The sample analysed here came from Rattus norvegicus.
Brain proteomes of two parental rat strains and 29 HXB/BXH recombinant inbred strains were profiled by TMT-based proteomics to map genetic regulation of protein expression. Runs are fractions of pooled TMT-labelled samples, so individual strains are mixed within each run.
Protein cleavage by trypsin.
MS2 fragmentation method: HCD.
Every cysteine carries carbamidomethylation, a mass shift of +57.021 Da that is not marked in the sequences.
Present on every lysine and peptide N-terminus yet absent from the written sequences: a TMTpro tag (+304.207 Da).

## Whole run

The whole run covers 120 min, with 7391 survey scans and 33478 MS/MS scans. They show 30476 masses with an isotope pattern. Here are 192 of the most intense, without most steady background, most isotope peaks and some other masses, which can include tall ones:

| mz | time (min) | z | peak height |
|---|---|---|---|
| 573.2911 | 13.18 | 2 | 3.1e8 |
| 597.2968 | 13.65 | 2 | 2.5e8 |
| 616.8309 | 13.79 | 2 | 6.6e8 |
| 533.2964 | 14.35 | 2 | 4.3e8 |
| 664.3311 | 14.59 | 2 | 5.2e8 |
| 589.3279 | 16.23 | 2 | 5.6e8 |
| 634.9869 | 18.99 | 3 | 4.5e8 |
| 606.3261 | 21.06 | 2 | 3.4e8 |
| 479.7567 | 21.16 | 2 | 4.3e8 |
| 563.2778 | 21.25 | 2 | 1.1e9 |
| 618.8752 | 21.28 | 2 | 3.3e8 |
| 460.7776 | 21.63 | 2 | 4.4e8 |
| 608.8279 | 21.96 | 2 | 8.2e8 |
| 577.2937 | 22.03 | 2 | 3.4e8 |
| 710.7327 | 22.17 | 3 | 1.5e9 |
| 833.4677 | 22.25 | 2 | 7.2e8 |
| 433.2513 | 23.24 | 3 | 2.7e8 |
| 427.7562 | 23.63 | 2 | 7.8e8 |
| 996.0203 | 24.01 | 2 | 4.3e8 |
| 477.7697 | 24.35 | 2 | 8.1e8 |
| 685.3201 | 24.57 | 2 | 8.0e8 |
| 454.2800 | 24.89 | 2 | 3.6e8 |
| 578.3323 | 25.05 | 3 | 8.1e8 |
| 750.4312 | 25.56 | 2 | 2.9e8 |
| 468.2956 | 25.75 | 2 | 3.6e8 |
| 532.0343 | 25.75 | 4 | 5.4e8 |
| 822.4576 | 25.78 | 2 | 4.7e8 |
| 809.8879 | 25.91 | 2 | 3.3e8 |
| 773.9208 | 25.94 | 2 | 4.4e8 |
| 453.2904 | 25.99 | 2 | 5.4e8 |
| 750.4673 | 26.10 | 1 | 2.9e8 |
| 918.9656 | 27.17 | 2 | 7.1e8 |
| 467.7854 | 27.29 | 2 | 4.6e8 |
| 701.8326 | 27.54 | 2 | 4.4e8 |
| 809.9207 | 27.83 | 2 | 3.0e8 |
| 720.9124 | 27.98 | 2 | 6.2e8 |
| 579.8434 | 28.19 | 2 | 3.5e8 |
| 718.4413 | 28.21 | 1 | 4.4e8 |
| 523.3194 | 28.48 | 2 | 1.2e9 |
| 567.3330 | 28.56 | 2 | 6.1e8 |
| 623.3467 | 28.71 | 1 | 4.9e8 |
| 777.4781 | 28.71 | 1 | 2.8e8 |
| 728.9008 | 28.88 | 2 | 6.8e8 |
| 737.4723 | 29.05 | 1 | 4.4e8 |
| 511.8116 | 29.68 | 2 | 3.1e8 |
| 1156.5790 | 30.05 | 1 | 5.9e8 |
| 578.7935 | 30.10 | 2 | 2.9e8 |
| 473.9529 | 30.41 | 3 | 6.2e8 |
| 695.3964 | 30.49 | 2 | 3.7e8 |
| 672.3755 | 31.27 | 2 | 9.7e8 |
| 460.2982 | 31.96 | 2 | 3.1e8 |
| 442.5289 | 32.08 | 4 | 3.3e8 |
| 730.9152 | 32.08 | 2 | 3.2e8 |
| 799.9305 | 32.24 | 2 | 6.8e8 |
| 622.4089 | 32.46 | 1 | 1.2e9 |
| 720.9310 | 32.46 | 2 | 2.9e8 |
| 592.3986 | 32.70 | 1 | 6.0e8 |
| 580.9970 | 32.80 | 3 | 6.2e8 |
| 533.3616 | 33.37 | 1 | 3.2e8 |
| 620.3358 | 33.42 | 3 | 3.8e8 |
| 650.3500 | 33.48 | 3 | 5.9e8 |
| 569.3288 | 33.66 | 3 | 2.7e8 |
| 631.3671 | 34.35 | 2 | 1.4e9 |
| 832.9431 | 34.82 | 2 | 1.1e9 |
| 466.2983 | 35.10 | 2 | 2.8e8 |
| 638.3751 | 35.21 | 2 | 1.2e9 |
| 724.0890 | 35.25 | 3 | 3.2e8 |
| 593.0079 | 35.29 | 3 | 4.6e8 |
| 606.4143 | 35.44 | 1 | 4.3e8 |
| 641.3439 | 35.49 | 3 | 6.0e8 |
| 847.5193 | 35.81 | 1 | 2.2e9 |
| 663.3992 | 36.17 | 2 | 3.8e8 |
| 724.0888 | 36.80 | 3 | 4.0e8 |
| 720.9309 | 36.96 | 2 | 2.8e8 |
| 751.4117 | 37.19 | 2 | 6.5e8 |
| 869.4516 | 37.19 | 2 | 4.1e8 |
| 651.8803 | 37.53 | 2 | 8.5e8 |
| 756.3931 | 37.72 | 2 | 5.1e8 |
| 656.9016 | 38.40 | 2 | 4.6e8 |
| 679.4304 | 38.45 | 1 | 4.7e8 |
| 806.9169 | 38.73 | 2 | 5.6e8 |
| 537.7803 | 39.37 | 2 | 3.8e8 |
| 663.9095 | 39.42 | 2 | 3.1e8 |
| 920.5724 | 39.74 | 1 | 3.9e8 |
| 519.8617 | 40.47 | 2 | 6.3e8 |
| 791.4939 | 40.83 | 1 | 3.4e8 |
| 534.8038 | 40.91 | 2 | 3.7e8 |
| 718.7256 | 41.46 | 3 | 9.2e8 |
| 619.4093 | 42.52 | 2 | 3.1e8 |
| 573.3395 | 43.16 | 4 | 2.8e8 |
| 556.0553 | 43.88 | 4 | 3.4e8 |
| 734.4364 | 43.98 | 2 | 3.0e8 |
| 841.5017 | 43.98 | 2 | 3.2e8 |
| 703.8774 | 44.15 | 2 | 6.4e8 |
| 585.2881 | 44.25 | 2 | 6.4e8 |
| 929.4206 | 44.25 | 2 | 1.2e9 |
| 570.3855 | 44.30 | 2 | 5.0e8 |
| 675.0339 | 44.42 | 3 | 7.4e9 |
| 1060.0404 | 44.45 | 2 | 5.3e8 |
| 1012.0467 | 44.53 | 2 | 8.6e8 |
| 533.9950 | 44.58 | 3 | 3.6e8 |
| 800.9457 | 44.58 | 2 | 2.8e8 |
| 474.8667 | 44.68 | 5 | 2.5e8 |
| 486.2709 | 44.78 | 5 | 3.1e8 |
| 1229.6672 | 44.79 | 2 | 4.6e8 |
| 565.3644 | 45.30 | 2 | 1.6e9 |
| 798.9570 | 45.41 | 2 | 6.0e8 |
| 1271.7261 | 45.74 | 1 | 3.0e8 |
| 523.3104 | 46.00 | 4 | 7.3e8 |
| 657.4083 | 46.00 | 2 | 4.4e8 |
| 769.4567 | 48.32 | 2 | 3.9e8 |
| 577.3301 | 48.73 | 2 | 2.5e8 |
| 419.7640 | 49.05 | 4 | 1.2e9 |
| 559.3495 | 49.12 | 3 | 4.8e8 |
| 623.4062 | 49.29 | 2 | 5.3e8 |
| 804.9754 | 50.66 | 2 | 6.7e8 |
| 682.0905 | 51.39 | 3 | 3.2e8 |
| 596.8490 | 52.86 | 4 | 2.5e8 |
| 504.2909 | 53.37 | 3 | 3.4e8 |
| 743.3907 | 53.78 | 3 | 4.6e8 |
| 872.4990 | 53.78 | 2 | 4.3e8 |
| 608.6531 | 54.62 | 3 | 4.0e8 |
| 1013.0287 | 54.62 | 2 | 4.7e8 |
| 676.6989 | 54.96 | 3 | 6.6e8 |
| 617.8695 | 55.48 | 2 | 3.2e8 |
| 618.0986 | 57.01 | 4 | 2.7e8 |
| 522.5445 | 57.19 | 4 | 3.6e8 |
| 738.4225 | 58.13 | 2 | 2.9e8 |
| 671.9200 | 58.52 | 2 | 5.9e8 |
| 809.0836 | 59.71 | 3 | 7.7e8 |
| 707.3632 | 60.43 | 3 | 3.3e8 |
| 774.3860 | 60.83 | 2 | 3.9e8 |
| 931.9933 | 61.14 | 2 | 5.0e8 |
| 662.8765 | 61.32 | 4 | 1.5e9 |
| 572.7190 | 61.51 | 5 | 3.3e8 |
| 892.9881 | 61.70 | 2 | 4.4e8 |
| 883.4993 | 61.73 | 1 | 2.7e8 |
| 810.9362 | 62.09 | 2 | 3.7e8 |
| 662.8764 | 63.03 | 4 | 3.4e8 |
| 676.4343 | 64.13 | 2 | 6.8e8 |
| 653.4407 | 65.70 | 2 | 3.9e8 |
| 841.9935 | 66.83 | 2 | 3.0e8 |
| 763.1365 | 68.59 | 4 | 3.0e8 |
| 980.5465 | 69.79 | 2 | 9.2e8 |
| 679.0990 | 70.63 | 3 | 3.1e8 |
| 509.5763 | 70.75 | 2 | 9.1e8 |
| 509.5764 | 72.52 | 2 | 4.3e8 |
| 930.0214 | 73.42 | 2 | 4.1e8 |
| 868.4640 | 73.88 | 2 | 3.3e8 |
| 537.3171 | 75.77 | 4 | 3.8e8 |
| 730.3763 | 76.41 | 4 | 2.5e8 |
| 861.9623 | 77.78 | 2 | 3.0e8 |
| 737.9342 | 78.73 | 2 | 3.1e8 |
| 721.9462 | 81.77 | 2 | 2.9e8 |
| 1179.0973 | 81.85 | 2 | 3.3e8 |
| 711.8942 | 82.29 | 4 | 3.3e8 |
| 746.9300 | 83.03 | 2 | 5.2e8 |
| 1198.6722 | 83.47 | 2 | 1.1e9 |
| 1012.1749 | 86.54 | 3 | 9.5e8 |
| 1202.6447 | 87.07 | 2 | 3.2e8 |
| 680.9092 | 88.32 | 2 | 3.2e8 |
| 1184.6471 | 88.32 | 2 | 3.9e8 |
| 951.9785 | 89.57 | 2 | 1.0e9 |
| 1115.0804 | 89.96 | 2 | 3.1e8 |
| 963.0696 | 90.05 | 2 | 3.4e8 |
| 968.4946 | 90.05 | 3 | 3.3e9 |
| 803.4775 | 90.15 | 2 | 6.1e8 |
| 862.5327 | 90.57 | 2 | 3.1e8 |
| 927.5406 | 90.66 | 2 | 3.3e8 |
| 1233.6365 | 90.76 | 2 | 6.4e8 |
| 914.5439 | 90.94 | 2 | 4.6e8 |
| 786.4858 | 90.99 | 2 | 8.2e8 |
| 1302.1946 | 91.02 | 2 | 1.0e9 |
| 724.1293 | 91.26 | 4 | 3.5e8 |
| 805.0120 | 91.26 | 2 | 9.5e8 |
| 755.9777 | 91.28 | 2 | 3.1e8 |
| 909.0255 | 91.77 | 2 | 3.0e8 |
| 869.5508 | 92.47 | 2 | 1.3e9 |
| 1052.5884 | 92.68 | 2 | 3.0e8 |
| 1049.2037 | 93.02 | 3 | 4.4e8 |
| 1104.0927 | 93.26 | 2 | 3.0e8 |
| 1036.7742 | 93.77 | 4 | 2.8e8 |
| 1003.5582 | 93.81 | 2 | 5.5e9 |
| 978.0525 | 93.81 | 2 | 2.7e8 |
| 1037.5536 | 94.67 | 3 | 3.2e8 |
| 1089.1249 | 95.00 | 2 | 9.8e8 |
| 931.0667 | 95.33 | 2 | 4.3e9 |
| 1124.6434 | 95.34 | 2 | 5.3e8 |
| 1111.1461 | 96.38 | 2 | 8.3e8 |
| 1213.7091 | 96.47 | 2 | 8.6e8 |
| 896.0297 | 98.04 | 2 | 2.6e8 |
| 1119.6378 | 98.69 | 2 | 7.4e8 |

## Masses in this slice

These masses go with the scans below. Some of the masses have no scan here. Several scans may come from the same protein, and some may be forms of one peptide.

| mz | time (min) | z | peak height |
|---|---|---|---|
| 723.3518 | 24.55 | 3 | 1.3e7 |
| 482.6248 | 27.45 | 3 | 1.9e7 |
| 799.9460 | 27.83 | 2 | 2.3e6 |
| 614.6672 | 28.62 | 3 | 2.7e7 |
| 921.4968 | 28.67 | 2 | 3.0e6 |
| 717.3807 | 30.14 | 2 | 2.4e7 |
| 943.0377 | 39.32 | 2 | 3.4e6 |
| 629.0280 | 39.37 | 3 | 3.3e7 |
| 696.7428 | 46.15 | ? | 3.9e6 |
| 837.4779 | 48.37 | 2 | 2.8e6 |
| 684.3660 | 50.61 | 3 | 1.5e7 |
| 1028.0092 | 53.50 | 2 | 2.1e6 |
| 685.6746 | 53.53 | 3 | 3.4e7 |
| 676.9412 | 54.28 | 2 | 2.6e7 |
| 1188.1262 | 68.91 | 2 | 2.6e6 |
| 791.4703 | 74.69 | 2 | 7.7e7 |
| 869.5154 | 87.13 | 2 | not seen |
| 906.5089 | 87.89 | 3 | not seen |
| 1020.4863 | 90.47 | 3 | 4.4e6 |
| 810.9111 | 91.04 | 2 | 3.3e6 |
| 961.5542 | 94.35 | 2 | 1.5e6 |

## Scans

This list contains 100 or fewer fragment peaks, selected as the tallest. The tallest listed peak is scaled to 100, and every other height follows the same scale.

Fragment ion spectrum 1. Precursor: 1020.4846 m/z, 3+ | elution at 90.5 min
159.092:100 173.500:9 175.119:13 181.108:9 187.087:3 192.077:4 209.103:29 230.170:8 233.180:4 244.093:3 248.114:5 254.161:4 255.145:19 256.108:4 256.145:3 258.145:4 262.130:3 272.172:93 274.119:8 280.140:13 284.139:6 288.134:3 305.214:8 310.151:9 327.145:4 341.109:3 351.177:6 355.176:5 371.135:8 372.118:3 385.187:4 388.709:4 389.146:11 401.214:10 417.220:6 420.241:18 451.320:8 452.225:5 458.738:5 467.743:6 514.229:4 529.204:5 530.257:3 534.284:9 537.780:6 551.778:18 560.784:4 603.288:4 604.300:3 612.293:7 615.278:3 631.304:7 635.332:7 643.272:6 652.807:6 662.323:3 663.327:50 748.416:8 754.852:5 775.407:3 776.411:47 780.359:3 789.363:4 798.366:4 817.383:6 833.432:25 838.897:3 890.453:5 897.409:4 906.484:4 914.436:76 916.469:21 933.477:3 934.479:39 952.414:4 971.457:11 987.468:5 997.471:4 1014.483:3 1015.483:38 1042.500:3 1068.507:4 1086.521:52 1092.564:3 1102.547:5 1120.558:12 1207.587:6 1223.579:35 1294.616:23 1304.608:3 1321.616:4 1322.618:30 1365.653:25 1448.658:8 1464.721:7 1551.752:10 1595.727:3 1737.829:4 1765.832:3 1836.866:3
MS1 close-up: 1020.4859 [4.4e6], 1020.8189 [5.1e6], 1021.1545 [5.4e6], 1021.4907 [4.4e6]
Shortlist:
* DNEIGTWSDWSVAAHATPWTEEPR [almost certain, 99%]
Source protein: Ciliary neurotrophic factor receptor subunit alpha (Cntfr, Q08406)
Ion assignments: {"W immonium": 159.092, "y1": 175.119, "internal AH-CO": 181.108, "internal AH": 209.103, "internal NE": 244.093, "y2-H2O": 254.161, "y2-NH3": 255.145, "internal WS-H2O": 256.108, "internal PW-CO": 256.145, "internal SVA": 258.145, "y2": 272.172, "internal WS": 274.119, "internal AAH": 280.140, "internal PW": 284.139, "internal TW": 288.134, "cleaved tag": 305.214, "internal HAT": 310.151, "internal AAHA": 351.177, "internal WSD-H2O": 371.135, "internal TPW": 385.187, "internal WSD": 389.146, "y3": 401.214, "b1": 420.241, "internal PWTE": 514.229, "y4": 530.257, "b2": 534.284, "y10-H2O++": 603.288, "y10++": 612.293, "y5": 631.304, "a3": 635.332, "internal PWTEE": 643.272, "b3": 663.327, "a4": 748.416, "b4": 776.411, "y6": 817.383, "b5": 833.432, "y7-NH3": 897.409, "a6": 906.484, "y7": 914.436, "b6-H2O": 916.469, "b6": 934.479, "b15++": 987.468, "y8-H2O": 997.471, "precursor-H2O+++": 1014.483, "y8": 1015.483, "y9-H2O": 1068.507, "y9": 1086.521, "a7": 1092.564, "b7-H2O": 1102.547, "b7": 1120.558, "b8": 1207.587, "y10": 1223.579, "y11": 1294.616, "b9-H2O": 1304.608, "b21-NH3++": 1321.616, "b9": 1322.618, "y12": 1365.653, "y13": 1464.721, "y14": 1551.752, "b11": 1595.727, "y15": 1737.829, "b13": 1765.832, "b14": 1836.866}

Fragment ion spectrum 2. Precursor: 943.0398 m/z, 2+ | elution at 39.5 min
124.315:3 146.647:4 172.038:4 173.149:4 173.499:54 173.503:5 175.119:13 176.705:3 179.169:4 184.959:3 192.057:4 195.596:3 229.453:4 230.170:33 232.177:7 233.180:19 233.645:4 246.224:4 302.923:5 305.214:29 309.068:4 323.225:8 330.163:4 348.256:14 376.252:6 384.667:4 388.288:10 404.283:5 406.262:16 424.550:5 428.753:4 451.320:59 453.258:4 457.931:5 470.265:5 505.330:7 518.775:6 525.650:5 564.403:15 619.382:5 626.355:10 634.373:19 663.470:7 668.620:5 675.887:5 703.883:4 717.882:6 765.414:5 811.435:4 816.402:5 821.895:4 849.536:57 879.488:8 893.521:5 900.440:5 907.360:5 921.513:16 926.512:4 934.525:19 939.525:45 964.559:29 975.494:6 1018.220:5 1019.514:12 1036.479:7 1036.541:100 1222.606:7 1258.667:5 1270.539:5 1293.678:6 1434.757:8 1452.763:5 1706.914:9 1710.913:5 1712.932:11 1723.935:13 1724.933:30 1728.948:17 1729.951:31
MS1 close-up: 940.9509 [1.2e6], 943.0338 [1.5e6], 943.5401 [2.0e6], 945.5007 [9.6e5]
Shortlist:
* TVEMRDGEVIK [almost certain, 99%]
Source protein: Glial fibrillary acidic protein (Gfap, P47819)
Ion assignments: {"cleaved tag": 305.214, "b1": 406.262, "y1": 451.320, "b2": 505.330, "b6++": 518.775, "y2": 564.403, "y8++": 626.355, "b3": 634.373, "y3": 663.470, "b10++": 717.882, "b4": 765.414, "y5": 849.536, "a5": 893.521, "b5": 921.513, "precursor-NH3++": 934.525, "y6": 964.559, "b6-NH3": 1019.514, "b6": 1036.541, "b8": 1222.606, "b10": 1434.757}

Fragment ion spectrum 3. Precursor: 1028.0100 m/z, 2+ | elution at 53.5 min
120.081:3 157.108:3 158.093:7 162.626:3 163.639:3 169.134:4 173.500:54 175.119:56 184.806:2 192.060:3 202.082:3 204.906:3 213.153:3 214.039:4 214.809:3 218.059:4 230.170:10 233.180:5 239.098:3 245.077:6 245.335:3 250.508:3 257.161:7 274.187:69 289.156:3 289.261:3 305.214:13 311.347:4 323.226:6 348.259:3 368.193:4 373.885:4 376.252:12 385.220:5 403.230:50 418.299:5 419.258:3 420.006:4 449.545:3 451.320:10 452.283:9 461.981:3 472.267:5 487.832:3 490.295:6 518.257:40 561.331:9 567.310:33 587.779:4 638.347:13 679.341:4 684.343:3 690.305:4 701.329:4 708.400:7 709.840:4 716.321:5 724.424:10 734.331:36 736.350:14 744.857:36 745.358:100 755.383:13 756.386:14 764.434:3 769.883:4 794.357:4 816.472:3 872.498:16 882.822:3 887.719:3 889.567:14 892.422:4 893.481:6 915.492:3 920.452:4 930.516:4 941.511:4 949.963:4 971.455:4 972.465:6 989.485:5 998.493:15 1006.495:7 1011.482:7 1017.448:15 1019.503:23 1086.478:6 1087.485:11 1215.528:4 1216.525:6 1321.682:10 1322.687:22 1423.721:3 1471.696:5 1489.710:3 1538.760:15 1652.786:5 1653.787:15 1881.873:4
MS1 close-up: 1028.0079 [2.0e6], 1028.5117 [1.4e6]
Shortlist:
* FDAPFRPADTDDEVR [almost certain, 99%]
Source protein: Metabotropic glutamate receptor 2 (Grm2, P31421)
Ion assignments: {"F immonium": 120.081, "y1-H2O": 157.108, "y1-NH3": 158.093, "y1": 175.119, "internal DE": 245.077, "y2-NH3": 257.161, "y2": 274.187, "cleaved tag": 305.214, "y3-H2O": 385.220, "y3": 403.230, "b1": 452.283, "internal APFR": 472.267, "y4": 518.257, "b2": 567.310, "b3": 638.347, "internal PFRPAD": 684.343, "y6-H2O": 716.321, "y6": 734.331, "y13-NH3++": 736.350, "y13++": 744.857, "y9": 1017.448, "precursor-NH3++": 1019.503, "b9": 1321.682, "b12": 1652.786}

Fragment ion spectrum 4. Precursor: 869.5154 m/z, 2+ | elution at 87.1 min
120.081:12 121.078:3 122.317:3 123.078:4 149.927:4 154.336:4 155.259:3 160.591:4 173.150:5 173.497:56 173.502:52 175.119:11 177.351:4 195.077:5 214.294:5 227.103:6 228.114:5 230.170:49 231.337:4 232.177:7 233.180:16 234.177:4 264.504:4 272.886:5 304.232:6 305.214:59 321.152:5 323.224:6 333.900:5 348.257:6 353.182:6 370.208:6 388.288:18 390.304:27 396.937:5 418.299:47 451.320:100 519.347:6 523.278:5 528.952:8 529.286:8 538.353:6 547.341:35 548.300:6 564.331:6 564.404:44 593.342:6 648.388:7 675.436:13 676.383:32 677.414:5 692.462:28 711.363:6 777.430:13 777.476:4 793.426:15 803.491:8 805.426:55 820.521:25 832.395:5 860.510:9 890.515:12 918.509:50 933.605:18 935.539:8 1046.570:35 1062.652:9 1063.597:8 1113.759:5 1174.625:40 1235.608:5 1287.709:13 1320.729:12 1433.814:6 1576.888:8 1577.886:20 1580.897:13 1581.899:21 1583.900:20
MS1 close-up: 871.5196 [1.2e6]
Shortlist:
* LEEELQQLK [almost certain, 99%]
Source protein: Cytoskeleton-associated protein 4 (Ckap4, D3ZH41)
Ion assignments: {"cleaved tag": 305.214, "internal LQQ": 370.208, "a1": 390.304, "b1": 418.299, "y1": 451.320, "a2": 519.347, "b2": 547.341, "y2": 564.404, "a3": 648.388, "y3-NH3": 675.436, "b3": 676.383, "y3": 692.462, "a4": 777.430, "y4-NH3": 803.491, "b4": 805.426, "y4": 820.521, "precursor-H2O++": 860.510, "a5": 890.515, "b5": 918.509, "y5": 933.605, "b6": 1046.570, "y6": 1062.652, "b7": 1174.625, "b8": 1287.709, "y8": 1320.729}

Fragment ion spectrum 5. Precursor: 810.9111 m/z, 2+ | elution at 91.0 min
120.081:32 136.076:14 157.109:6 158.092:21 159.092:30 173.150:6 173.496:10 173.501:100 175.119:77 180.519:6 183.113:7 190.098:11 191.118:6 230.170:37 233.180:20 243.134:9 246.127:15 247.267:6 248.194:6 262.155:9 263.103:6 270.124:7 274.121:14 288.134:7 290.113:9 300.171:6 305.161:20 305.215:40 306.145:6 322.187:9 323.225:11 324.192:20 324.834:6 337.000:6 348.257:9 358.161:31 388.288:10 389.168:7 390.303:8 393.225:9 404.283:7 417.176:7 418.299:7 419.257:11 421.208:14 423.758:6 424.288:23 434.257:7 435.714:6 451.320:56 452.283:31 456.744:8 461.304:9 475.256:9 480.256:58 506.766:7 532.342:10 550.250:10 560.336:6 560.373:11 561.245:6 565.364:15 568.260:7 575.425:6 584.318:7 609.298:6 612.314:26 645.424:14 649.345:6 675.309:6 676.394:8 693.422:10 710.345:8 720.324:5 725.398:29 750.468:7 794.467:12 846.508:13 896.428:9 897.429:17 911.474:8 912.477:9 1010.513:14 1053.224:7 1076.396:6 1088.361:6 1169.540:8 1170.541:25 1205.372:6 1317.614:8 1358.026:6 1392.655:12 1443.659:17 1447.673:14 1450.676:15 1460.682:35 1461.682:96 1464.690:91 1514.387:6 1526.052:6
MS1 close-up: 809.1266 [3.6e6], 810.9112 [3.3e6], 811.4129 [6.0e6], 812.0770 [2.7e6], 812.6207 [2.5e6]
Shortlist:
* FCIWTESAFR [almost certain, 99%]
Source protein: Large ribosomal subunit protein uL4 (Rpl4, P50878)
Ion assignments: {"F immonium": 120.081, "y1-H2O": 157.109, "y1-NH3": 158.092, "W immonium": 159.092, "y1": 175.119, "internal SAF-H2O": 288.134, "y2-NH3": 305.161, "cleaved tag": 305.215, "internal SAF": 306.145, "y2": 322.187, "internal TESA": 389.168, "y3": 393.225, "internal WTE": 417.176, "a1": 424.288, "b1": 452.283, "y4": 480.256, "internal CIWT": 561.245, "a2": 584.318, "y5": 609.298, "b2": 612.314, "y6": 710.345, "b3": 725.398, "y7": 896.428, "b4": 911.474, "b4 iso1": 912.477, "y9": 1169.540}

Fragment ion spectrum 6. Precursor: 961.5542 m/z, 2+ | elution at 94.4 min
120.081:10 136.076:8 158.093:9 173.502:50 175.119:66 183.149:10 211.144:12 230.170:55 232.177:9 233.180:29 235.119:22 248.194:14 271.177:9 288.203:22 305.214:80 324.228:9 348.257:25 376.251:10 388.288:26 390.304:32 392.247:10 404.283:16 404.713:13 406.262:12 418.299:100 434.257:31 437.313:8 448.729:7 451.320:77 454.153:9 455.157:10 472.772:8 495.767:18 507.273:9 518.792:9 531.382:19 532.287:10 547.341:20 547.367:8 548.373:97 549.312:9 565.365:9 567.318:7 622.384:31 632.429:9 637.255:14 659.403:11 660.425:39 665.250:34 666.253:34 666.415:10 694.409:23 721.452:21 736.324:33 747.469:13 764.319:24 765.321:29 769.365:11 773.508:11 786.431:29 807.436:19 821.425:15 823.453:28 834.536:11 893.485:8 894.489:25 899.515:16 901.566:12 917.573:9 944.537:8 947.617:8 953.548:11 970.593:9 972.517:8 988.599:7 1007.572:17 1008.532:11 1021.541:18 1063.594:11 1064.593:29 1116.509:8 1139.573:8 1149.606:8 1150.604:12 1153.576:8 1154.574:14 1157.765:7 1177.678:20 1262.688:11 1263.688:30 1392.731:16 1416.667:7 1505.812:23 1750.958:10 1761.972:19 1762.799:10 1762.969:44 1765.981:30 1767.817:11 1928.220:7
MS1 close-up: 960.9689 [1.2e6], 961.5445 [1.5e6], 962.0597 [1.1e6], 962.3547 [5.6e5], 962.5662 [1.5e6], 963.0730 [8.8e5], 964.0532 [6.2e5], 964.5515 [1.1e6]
Shortlist:
* LLELQSIGTNNFLR [almost certain, 99%]
Source protein: Mitochondrial proton/calcium exchanger protein (Letm1, Q5XIN6)
Ion assignments: {"F immonium": 120.081, "y1-NH3": 158.093, "y1": 175.119, "y2-NH3": 271.177, "y2": 288.203, "cleaved tag": 305.214, "a1": 390.304, "b1": 418.299, "b2": 531.382, "y4-NH3": 532.287, "y4": 549.312, "a3": 632.429, "b3": 660.425, "b4": 773.508, "y7": 821.425, "b5": 901.566, "b6-H2O": 970.593, "b6": 988.599, "y9": 1021.541, "y10": 1149.606, "y11": 1262.688}

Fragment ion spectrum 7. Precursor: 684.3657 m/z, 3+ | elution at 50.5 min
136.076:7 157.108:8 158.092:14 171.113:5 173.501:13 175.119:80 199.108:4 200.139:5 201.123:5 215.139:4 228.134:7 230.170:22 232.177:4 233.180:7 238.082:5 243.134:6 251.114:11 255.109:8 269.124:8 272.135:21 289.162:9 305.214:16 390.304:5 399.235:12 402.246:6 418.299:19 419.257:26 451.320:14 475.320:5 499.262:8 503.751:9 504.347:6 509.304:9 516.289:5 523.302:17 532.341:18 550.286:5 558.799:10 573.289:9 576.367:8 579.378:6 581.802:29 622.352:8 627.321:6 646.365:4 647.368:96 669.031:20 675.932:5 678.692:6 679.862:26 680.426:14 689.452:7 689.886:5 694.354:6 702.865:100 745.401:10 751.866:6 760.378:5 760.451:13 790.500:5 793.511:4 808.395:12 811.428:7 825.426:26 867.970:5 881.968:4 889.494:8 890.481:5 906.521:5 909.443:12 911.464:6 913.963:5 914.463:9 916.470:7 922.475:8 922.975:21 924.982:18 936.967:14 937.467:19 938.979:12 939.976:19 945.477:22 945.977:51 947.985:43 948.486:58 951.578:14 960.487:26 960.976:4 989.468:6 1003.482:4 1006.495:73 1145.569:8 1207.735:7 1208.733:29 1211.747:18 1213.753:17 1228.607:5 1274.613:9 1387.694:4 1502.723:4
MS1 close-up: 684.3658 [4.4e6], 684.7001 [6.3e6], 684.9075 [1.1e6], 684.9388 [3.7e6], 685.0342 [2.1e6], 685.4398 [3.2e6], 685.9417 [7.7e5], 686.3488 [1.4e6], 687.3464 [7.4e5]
Shortlist:
* NLDIRCIRSLNGCR [about even, 50%]
Source protein: Poly(A) polymerase (Papola, A0A8I6A6U9), if the peptide is right
Ion assignments: {"y1-H2O": 157.108, "y1-NH3": 158.092, "y1": 175.119, "cleaved tag": 305.214, "b1": 419.257, "a2": 504.347, "b2": 532.341, "b3": 647.368, "precursor-NH3+++": 678.692, "y11-NH3++": 694.354, "y11++": 702.865, "y12-NH3++": 751.866, "y12++": 760.378, "b4": 760.451, "y10-NH3": 1274.613, "y11-NH3": 1387.694, "y12-NH3": 1502.723}

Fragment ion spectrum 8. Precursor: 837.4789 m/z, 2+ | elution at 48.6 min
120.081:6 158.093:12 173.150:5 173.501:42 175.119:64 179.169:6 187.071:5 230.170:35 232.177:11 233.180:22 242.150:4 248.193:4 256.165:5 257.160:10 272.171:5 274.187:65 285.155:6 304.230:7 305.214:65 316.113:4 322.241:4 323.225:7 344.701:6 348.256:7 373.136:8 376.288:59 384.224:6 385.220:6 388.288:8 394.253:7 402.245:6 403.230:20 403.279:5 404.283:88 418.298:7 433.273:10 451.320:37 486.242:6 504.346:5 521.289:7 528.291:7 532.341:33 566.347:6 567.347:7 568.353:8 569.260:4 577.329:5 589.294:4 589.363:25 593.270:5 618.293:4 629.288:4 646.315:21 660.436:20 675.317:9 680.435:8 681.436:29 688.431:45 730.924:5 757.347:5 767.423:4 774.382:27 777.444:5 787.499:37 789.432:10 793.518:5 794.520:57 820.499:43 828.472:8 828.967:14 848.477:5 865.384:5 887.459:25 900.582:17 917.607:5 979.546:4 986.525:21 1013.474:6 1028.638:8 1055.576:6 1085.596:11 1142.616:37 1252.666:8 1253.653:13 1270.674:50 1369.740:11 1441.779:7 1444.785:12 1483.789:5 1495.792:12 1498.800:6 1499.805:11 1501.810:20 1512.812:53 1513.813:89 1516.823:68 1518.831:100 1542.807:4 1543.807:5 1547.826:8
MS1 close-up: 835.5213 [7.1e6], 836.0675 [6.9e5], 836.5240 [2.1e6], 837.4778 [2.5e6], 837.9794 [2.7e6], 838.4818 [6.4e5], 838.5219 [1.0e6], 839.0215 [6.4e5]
Shortlist:
* VQGVVLQGGEEVR [almost certain, 99%]
Source protein: Pyridine nucleotide-disulfide oxidoreductase domain-containing protein 2 (Pyroxd2, Q68FT3)
Ion assignments: {"y1-NH3": 158.093, "y1": 175.119, "internal GE": 187.071, "internal LQ": 242.150, "internal GVV": 256.165, "y2-NH3": 257.160, "y2": 274.187, "internal QGV": 285.155, "cleaved tag": 305.214, "internal GEE": 316.113, "internal GGEE": 373.136, "a1": 376.288, "internal QGVV": 384.224, "y3-H2O": 385.220, "y3": 403.230, "b1": 404.283, "a2": 504.346, "b2": 532.341, "y5": 589.294, "b3": 589.363, "y6-NH3": 629.288, "y6": 646.315, "a4": 660.436, "b4": 688.431, "y7-NH3": 757.347, "b5": 787.499, "precursor-H2O++": 828.472, "precursor-NH3++": 828.967, "y8": 887.459, "b6": 900.582, "y9": 986.525, "b7": 1028.638, "y10": 1085.596, "y11": 1142.616, "y12-H2O": 1252.666, "y12-NH3": 1253.653, "y12": 1270.674}

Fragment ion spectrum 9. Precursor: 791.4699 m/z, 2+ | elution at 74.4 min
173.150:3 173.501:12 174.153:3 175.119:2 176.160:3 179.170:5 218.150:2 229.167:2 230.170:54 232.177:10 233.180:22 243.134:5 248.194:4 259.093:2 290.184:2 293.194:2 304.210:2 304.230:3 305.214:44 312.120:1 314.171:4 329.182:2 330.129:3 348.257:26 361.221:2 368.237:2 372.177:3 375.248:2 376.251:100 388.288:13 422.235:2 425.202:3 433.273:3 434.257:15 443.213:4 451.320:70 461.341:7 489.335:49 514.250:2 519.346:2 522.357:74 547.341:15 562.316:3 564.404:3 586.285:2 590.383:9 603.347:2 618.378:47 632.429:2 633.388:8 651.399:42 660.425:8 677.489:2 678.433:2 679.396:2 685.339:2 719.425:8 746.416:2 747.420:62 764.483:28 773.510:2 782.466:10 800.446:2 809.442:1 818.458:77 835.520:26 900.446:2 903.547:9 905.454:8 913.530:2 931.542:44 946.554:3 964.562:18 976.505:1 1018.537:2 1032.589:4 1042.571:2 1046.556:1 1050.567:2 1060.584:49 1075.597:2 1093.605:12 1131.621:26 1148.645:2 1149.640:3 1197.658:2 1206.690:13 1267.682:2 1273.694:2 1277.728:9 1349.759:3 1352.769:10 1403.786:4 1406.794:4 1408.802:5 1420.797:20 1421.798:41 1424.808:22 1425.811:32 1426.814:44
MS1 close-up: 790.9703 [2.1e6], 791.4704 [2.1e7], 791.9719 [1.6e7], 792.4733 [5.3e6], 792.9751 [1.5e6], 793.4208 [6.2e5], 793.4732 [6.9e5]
Shortlist:
* ALEEALEAK [almost certain, 99%]
Source protein: Myosin-10 (Myh10, Q9JLT0) (or a close relative)
Ion assignments: {"internal LE": 243.134, "internal EE": 259.093, "cleaved tag": 305.214, "internal EEA-H2O": 312.120, "internal EAL": 314.171, "internal EEA": 330.129, "a1": 348.257, "internal LEE": 372.177, "b1": 376.251, "internal LEEA": 443.213, "y1": 451.320, "a2": 461.341, "b2": 489.335, "y2": 522.357, "a3": 590.383, "b3": 618.378, "y3-H2O": 633.388, "y3": 651.399, "a4": 719.425, "b4": 747.420, "y4": 764.483, "precursor-H2O++": 782.466, "b5-H2O": 800.446, "b5": 818.458, "y5": 835.520, "a6": 903.547, "b6-H2O": 913.530, "b6": 931.542, "y6-H2O": 946.554, "y6": 964.562, "a7": 1032.589, "b7-H2O": 1042.571, "b7": 1060.584, "y7-H2O": 1075.597, "y7": 1093.605, "b8": 1131.621, "y8": 1206.690}

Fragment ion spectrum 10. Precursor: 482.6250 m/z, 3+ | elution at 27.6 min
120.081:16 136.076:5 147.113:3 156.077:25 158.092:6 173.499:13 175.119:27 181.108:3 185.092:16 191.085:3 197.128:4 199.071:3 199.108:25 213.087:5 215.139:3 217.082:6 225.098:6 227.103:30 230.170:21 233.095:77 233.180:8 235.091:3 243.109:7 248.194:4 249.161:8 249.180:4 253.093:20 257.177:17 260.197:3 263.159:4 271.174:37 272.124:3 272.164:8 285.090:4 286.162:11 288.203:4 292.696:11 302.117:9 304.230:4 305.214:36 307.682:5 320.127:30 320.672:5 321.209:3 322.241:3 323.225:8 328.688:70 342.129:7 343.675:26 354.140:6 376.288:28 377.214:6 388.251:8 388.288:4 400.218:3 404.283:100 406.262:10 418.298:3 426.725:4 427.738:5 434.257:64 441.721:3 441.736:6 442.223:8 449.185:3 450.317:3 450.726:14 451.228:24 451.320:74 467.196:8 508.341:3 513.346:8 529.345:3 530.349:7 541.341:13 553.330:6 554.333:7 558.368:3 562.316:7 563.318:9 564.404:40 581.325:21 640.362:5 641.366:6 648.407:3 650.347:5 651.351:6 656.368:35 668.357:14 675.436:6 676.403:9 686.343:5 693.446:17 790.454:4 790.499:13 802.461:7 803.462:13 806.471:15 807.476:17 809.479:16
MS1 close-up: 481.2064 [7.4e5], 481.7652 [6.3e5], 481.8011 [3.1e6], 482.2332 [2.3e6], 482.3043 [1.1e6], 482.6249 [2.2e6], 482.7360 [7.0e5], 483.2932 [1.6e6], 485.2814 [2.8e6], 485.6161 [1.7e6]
Shortlist:
* VHDPEIK [almost certain, 99%]
Source protein: non-specific serine/threonine protein kinase (Wnk2, A0A0G2KAS8)
Ion assignments: {"b2++": 271.174, "cleaved tag": 305.214, "b3++": 328.688, "internal DPE": 342.129, "a1": 376.288, "b4++": 377.214, "b1": 404.283, "b5++": 441.736, "y1": 451.320, "a2": 513.346, "b2": 541.341, "y2": 564.404, "b3": 656.368, "y3-H2O": 675.436, "y3": 693.446, "y4": 790.499}

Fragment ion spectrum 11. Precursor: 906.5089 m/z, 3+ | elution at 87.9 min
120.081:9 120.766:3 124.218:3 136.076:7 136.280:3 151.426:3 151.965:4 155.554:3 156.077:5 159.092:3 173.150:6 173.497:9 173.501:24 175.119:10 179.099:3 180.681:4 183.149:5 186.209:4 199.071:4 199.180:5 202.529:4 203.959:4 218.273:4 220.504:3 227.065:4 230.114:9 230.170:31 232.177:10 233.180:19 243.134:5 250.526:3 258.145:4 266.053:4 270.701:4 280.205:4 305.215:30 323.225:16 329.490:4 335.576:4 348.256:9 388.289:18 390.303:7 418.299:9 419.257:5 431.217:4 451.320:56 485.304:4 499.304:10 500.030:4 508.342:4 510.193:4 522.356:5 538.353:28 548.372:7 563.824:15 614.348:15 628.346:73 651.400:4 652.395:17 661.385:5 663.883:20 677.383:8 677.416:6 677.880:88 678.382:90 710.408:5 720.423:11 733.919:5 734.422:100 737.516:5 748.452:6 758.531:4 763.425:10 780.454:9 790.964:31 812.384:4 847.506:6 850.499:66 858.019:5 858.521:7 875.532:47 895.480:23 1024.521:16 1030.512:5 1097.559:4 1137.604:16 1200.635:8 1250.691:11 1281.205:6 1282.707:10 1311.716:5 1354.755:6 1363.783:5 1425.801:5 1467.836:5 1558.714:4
Shortlist:
* KMEEEVLLLEDQNSK [almost certain, 99%]
Source protein: Myosin-10 (Myh10, Q9JLT0)
Ion assignments: {"internal LE": 243.134, "cleaved tag": 305.215, "y1": 451.320, "b3++": 499.304, "y2": 538.353, "b4++": 563.824, "b5++": 628.346, "y3": 652.395, "b6++": 677.880, "b6++ iso1": 678.382, "b7++": 734.422, "b1": 737.516, "y4-NH3": 763.425, "y4": 780.454, "b8++": 790.964, "b9++": 847.506, "y5": 895.480, "y6": 1024.521, "y7": 1137.604, "y8": 1250.691, "b6": 1354.755, "y9": 1363.783, "b7": 1467.836}

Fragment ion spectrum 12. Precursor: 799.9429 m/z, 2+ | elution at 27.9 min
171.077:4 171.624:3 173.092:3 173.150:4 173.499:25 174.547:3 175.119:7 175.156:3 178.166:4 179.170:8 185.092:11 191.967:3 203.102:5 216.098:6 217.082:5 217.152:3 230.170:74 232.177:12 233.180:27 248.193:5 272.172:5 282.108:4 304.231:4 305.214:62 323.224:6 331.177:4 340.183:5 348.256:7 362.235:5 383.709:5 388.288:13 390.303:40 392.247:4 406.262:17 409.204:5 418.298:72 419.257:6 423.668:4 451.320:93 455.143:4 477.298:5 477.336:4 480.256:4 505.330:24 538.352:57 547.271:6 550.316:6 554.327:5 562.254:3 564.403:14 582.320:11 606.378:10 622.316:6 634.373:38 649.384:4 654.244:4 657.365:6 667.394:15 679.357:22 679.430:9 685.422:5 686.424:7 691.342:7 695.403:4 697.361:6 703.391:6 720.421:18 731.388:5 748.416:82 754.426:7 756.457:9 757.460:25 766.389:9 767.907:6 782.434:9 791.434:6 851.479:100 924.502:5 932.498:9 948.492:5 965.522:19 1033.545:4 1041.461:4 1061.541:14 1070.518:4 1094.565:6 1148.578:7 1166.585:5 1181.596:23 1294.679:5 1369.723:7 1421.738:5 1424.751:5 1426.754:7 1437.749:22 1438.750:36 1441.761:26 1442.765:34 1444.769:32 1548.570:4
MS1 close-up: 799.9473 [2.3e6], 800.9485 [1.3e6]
Shortlist:
* LSENPSESK [highly likely, 90%]
Source protein: VPS8 subunit of CORVET complex (Vps8, A0A8I5XWN5)
Ion assignments: {"internal PS": 185.092, "internal SE": 217.082, "cleaved tag": 305.214, "a1": 390.303, "b1": 418.298, "y1": 451.320, "a2": 477.336, "b2": 505.330, "y2": 538.352, "a3": 606.378, "b3": 634.373, "y3-H2O": 649.384, "y3": 667.394, "a4": 720.421, "b4-NH3": 731.388, "b4": 748.416, "y4": 754.426, "precursor-NH3++": 791.434, "y5": 851.479, "b6": 932.498, "y6-NH3": 948.492, "y6": 965.522, "a7": 1033.545, "b7": 1061.541, "y7": 1094.565, "b8": 1148.578, "y8": 1181.596}

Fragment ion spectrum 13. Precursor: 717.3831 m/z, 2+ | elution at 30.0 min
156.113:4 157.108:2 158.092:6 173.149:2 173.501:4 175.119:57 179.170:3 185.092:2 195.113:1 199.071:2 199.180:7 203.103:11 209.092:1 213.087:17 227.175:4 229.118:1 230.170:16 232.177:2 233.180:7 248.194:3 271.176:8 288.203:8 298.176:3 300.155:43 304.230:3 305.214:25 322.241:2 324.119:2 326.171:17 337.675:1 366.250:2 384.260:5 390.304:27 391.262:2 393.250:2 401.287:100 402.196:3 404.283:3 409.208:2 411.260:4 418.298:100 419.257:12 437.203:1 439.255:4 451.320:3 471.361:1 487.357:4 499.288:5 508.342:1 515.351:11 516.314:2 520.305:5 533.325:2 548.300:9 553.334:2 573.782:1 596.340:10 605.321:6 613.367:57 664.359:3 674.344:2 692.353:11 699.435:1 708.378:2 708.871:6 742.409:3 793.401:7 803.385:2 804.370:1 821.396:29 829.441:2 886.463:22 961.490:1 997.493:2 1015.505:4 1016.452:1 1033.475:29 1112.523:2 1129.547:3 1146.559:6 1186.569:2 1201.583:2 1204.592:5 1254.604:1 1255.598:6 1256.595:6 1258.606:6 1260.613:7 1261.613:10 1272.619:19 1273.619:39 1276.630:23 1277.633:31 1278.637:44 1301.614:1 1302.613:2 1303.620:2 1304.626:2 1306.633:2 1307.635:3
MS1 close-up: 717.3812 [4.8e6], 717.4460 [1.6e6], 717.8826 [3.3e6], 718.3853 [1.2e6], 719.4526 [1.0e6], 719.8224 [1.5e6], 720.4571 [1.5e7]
Shortlist:
* NEGSEPDLIR [almost certain, 99%]
Source protein: Syntaxin-8 (Stx8, Q9Z2Q7)
Ion assignments: {"y1-H2O": 157.108, "y1-NH3": 158.092, "y1": 175.119, "internal PD-CO": 185.092, "internal LI-CO": 199.180, "internal PD": 213.087, "internal LI": 227.175, "internal DL": 229.118, "y2-NH3": 271.176, "y2": 288.203, "cleaved tag": 305.214, "internal PDL": 326.171, "y3-NH3": 384.260, "a1": 391.262, "y3": 401.287, "b1": 419.257, "internal PDLI": 439.255, "y4-NH3": 499.288, "y4": 516.314, "a2": 520.305, "b2": 548.300, "y5-NH3": 596.340, "b3": 605.321, "y5": 613.367, "a4": 664.359, "b4-H2O": 674.344, "b4": 692.353, "precursor-H2O++": 708.378, "precursor-NH3++": 708.871, "y6": 742.409, "a5": 793.401, "b5-H2O": 803.385, "b5-NH3": 804.370, "b5": 821.396, "y7": 829.441, "y8": 886.463, "y9-H2O": 997.493, "y9": 1015.505, "b7-NH3": 1016.452, "b7": 1033.475, "b8": 1146.559}

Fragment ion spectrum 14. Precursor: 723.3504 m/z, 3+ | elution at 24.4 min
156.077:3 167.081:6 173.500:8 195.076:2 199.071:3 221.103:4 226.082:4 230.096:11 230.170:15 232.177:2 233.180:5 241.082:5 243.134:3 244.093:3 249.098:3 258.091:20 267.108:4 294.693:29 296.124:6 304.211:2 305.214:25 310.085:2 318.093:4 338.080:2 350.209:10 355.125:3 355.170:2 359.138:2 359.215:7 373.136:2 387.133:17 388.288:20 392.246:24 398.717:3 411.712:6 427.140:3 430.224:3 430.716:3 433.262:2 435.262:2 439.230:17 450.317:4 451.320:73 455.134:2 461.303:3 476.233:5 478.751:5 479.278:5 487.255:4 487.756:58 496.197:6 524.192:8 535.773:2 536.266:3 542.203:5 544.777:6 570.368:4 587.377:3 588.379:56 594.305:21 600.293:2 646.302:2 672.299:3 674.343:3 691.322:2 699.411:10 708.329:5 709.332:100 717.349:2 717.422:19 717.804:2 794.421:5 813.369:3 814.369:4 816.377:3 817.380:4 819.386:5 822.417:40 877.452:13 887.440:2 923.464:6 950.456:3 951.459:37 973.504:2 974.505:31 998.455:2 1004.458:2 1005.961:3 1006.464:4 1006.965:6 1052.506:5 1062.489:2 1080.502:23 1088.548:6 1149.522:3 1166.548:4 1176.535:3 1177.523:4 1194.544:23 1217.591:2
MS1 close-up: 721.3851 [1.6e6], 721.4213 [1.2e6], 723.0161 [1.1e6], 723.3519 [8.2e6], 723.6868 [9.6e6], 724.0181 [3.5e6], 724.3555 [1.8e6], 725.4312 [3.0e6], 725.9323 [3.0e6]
Shortlist:
* SSDDLEENPCEHK [almost certain, 99%]
Source protein: Calmin (Clmn, A0A8I5ZQ75)
Ion assignments: {"internal EN-H2O": 226.082, "internal PC-CO": 230.096, "internal LE": 243.134, "internal EN": 244.093, "internal EH-H2O": 249.098, "internal PC": 258.091, "internal EH": 267.108, "y2++": 294.693, "cleaved tag": 305.214, "internal SDD": 318.093, "y3-H2O++": 350.209, "internal EEN-H2O": 355.125, "y3++": 359.215, "internal EEN": 373.136, "internal PCE": 387.133, "b1": 392.246, "internal CEH": 427.140, "y4-H2O++": 430.224, "y4-NH3++": 430.716, "y4++": 439.230, "y1": 451.320, "y5-H2O++": 478.751, "b2": 479.278, "y5++": 487.756, "internal PCEH": 524.192, "y6-H2O++": 535.773, "y6-NH3++": 536.266, "y6++": 544.777, "y2-H2O": 570.368, "y2": 588.379, "b3": 594.305, "y7-H2O++": 600.293, "b4-H2O": 691.322, "y3-H2O": 699.411, "b4": 709.332, "precursor-H2O+++": 717.349, "y3": 717.422, "a5": 794.421, "b5": 822.417, "y4": 877.452, "a6": 923.464, "b6": 951.459, "y5": 974.505, "a7": 1052.506, "b7-H2O": 1062.489, "b7": 1080.502, "y6": 1088.548, "a8": 1166.548, "b8-H2O": 1176.535, "b8-NH3": 1177.523, "b8": 1194.544, "y7": 1217.591}

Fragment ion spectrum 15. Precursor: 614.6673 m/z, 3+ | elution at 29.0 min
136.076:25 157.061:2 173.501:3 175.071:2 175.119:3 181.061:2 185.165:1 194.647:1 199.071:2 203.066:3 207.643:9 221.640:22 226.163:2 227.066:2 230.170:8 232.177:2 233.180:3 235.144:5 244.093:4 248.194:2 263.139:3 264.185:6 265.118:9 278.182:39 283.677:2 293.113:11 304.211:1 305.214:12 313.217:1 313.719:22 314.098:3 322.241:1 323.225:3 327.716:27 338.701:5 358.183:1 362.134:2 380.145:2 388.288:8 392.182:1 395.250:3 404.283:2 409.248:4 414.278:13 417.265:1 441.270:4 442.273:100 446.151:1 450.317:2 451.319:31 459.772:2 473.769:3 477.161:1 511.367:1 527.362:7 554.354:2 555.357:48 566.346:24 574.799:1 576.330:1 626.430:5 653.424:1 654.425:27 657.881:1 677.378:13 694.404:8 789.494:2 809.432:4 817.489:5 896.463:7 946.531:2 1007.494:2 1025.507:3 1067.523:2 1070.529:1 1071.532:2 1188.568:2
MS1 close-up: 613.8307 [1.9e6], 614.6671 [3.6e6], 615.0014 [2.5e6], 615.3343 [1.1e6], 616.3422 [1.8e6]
Shortlist:
* HLVYESDQDK [almost certain, 99%]
Source protein: Calumenin (Calu, G3V6S3)
Ion assignments: {"Y immonium": 136.076, "internal SD-CO": 175.071, "internal SD": 203.066, "b1++": 221.640, "y1++": 226.163, "internal VY-CO": 235.144, "internal DQ": 244.093, "internal VY": 263.139, "internal YE-CO": 265.118, "b2++": 278.182, "y2++": 283.677, "internal YE": 293.113, "cleaved tag": 305.214, "b3++": 327.716, "y3-H2O++": 338.701, "internal YES-H2O": 362.134, "internal YES": 380.145, "internal VYE": 392.182, "b4++": 409.248, "a1": 414.278, "b1": 442.273, "internal SDQD": 446.151, "y1": 451.319, "b5++": 473.769, "a2": 527.362, "b2": 555.357, "y2": 566.346, "b7++": 574.799, "a3": 626.430, "b3": 654.425, "y3-NH3": 677.378, "y3": 694.404, "a4": 789.494, "y4": 809.432, "b4": 817.489, "y5": 896.463, "b5": 946.531, "y6-H2O": 1007.494, "y6": 1025.507, "y7": 1188.568}

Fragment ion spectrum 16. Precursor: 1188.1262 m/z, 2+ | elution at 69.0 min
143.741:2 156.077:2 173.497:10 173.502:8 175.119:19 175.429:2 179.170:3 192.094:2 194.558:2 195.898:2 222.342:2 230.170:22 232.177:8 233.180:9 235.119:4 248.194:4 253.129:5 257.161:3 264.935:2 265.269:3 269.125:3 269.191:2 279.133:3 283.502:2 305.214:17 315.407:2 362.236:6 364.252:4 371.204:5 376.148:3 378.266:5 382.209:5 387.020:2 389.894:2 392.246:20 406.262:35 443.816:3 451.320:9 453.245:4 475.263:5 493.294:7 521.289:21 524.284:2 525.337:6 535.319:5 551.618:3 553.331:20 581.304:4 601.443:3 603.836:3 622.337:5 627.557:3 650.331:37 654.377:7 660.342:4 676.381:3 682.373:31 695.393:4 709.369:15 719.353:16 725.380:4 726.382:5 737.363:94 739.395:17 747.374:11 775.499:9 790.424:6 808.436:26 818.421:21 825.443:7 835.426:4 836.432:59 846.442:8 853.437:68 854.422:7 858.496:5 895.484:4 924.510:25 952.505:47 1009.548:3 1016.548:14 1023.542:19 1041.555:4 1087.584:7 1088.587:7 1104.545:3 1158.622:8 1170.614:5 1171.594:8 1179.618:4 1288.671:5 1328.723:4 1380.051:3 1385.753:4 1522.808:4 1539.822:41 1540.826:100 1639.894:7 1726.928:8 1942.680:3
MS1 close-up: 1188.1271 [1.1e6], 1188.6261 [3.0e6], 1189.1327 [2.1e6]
Shortlist:
* SEESVPGGGLAAGLVSANSNVR [almost certain, 99%]
Source protein: Ral GTPase-activating protein subunit alpha-1 (Ralgapa1, O55007)
Ion assignments: {"y1": 175.119, "y2-NH3": 257.161, "internal PGGG": 269.125, "cleaved tag": 305.214, "a1": 364.252, "y3-NH3": 371.204, "internal PGGGL": 382.209, "b1": 392.246, "internal PGGGLA": 453.245, "y4": 475.263, "a2": 493.294, "b2": 521.289, "a3": 622.337, "b3": 650.331, "y6": 660.342, "a4": 709.369, "b4-H2O": 719.353, "b4": 737.363, "y7": 747.374, "a5": 808.436, "b5-H2O": 818.421, "b5": 836.432, "y8": 846.442, "y10": 1016.548, "y11": 1087.584, "y11 iso1": 1088.587, "b9": 1104.545, "y12": 1158.622, "precursor-NH3++": 1179.618, "b11": 1288.671, "y14": 1328.723, "y15": 1385.753, "y17-NH3": 1522.808, "y17": 1539.822}

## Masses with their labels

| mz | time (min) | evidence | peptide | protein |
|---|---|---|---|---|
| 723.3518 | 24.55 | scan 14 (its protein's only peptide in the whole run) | SSDDLEENPCEHK | Clmn (rests on one peptide) |
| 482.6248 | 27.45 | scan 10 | VHDPEIK | Wnk2 |
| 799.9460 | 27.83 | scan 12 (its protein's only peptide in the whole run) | LSENPSESK | Vps8 (rests on one peptide) |
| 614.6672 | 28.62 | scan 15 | HLVYESDQDK | Calu |
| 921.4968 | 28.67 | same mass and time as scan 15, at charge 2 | HLVYESDQDK | Calu |
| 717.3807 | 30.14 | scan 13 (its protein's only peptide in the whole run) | NEGSEPDLIR | Stx8 (rests on one peptide) |
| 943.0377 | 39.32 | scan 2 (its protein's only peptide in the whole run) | TVEMRDGEVIK | Gfap (rests on one peptide) |
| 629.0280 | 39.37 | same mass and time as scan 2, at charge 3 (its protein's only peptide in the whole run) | TVEMRDGEVIK | Gfap (rests on one peptide) |
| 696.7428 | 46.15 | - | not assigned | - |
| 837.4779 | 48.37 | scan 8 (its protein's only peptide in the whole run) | VQGVVLQGGEEVR | Pyroxd2 (rests on one peptide) |
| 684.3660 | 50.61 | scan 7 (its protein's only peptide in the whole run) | NLDIRCIRSLNGCR (only a guess) | Papola, if the peptide is right (rests on one peptide) |
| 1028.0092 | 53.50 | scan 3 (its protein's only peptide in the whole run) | FDAPFRPADTDDEVR | Grm2 (rests on one peptide) |
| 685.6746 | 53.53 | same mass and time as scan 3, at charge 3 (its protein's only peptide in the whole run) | FDAPFRPADTDDEVR | Grm2 (rests on one peptide) |
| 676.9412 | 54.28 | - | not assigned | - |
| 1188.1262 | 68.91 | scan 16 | SEESVPGGGLAAGLVSANSNVR | Ralgapa1 |
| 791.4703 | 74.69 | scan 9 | ALEEALEAK | Myh10 (or a close relative) |
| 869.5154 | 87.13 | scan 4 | LEEELQQLK | Ckap4 |
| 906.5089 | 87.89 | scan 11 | KMEEEVLLLEDQNSK | Myh10 |
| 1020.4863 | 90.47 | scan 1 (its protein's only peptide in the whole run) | DNEIGTWSDWSVAAHATPWTEEPR | Cntfr (rests on one peptide) |
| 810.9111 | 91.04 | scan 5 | FCIWTESAFR | Rpl4 |
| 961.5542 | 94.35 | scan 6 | LLELQSIGTNNFLR | Letm1 |

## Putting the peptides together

- Scans 9 and 11: 2 peptides of Myosin-10 (Myh10, Q9JLT0). These scans cover residues 982-996 and 1491-1499 of its 1976 residues. 1 of the peptides could also come from a close relative.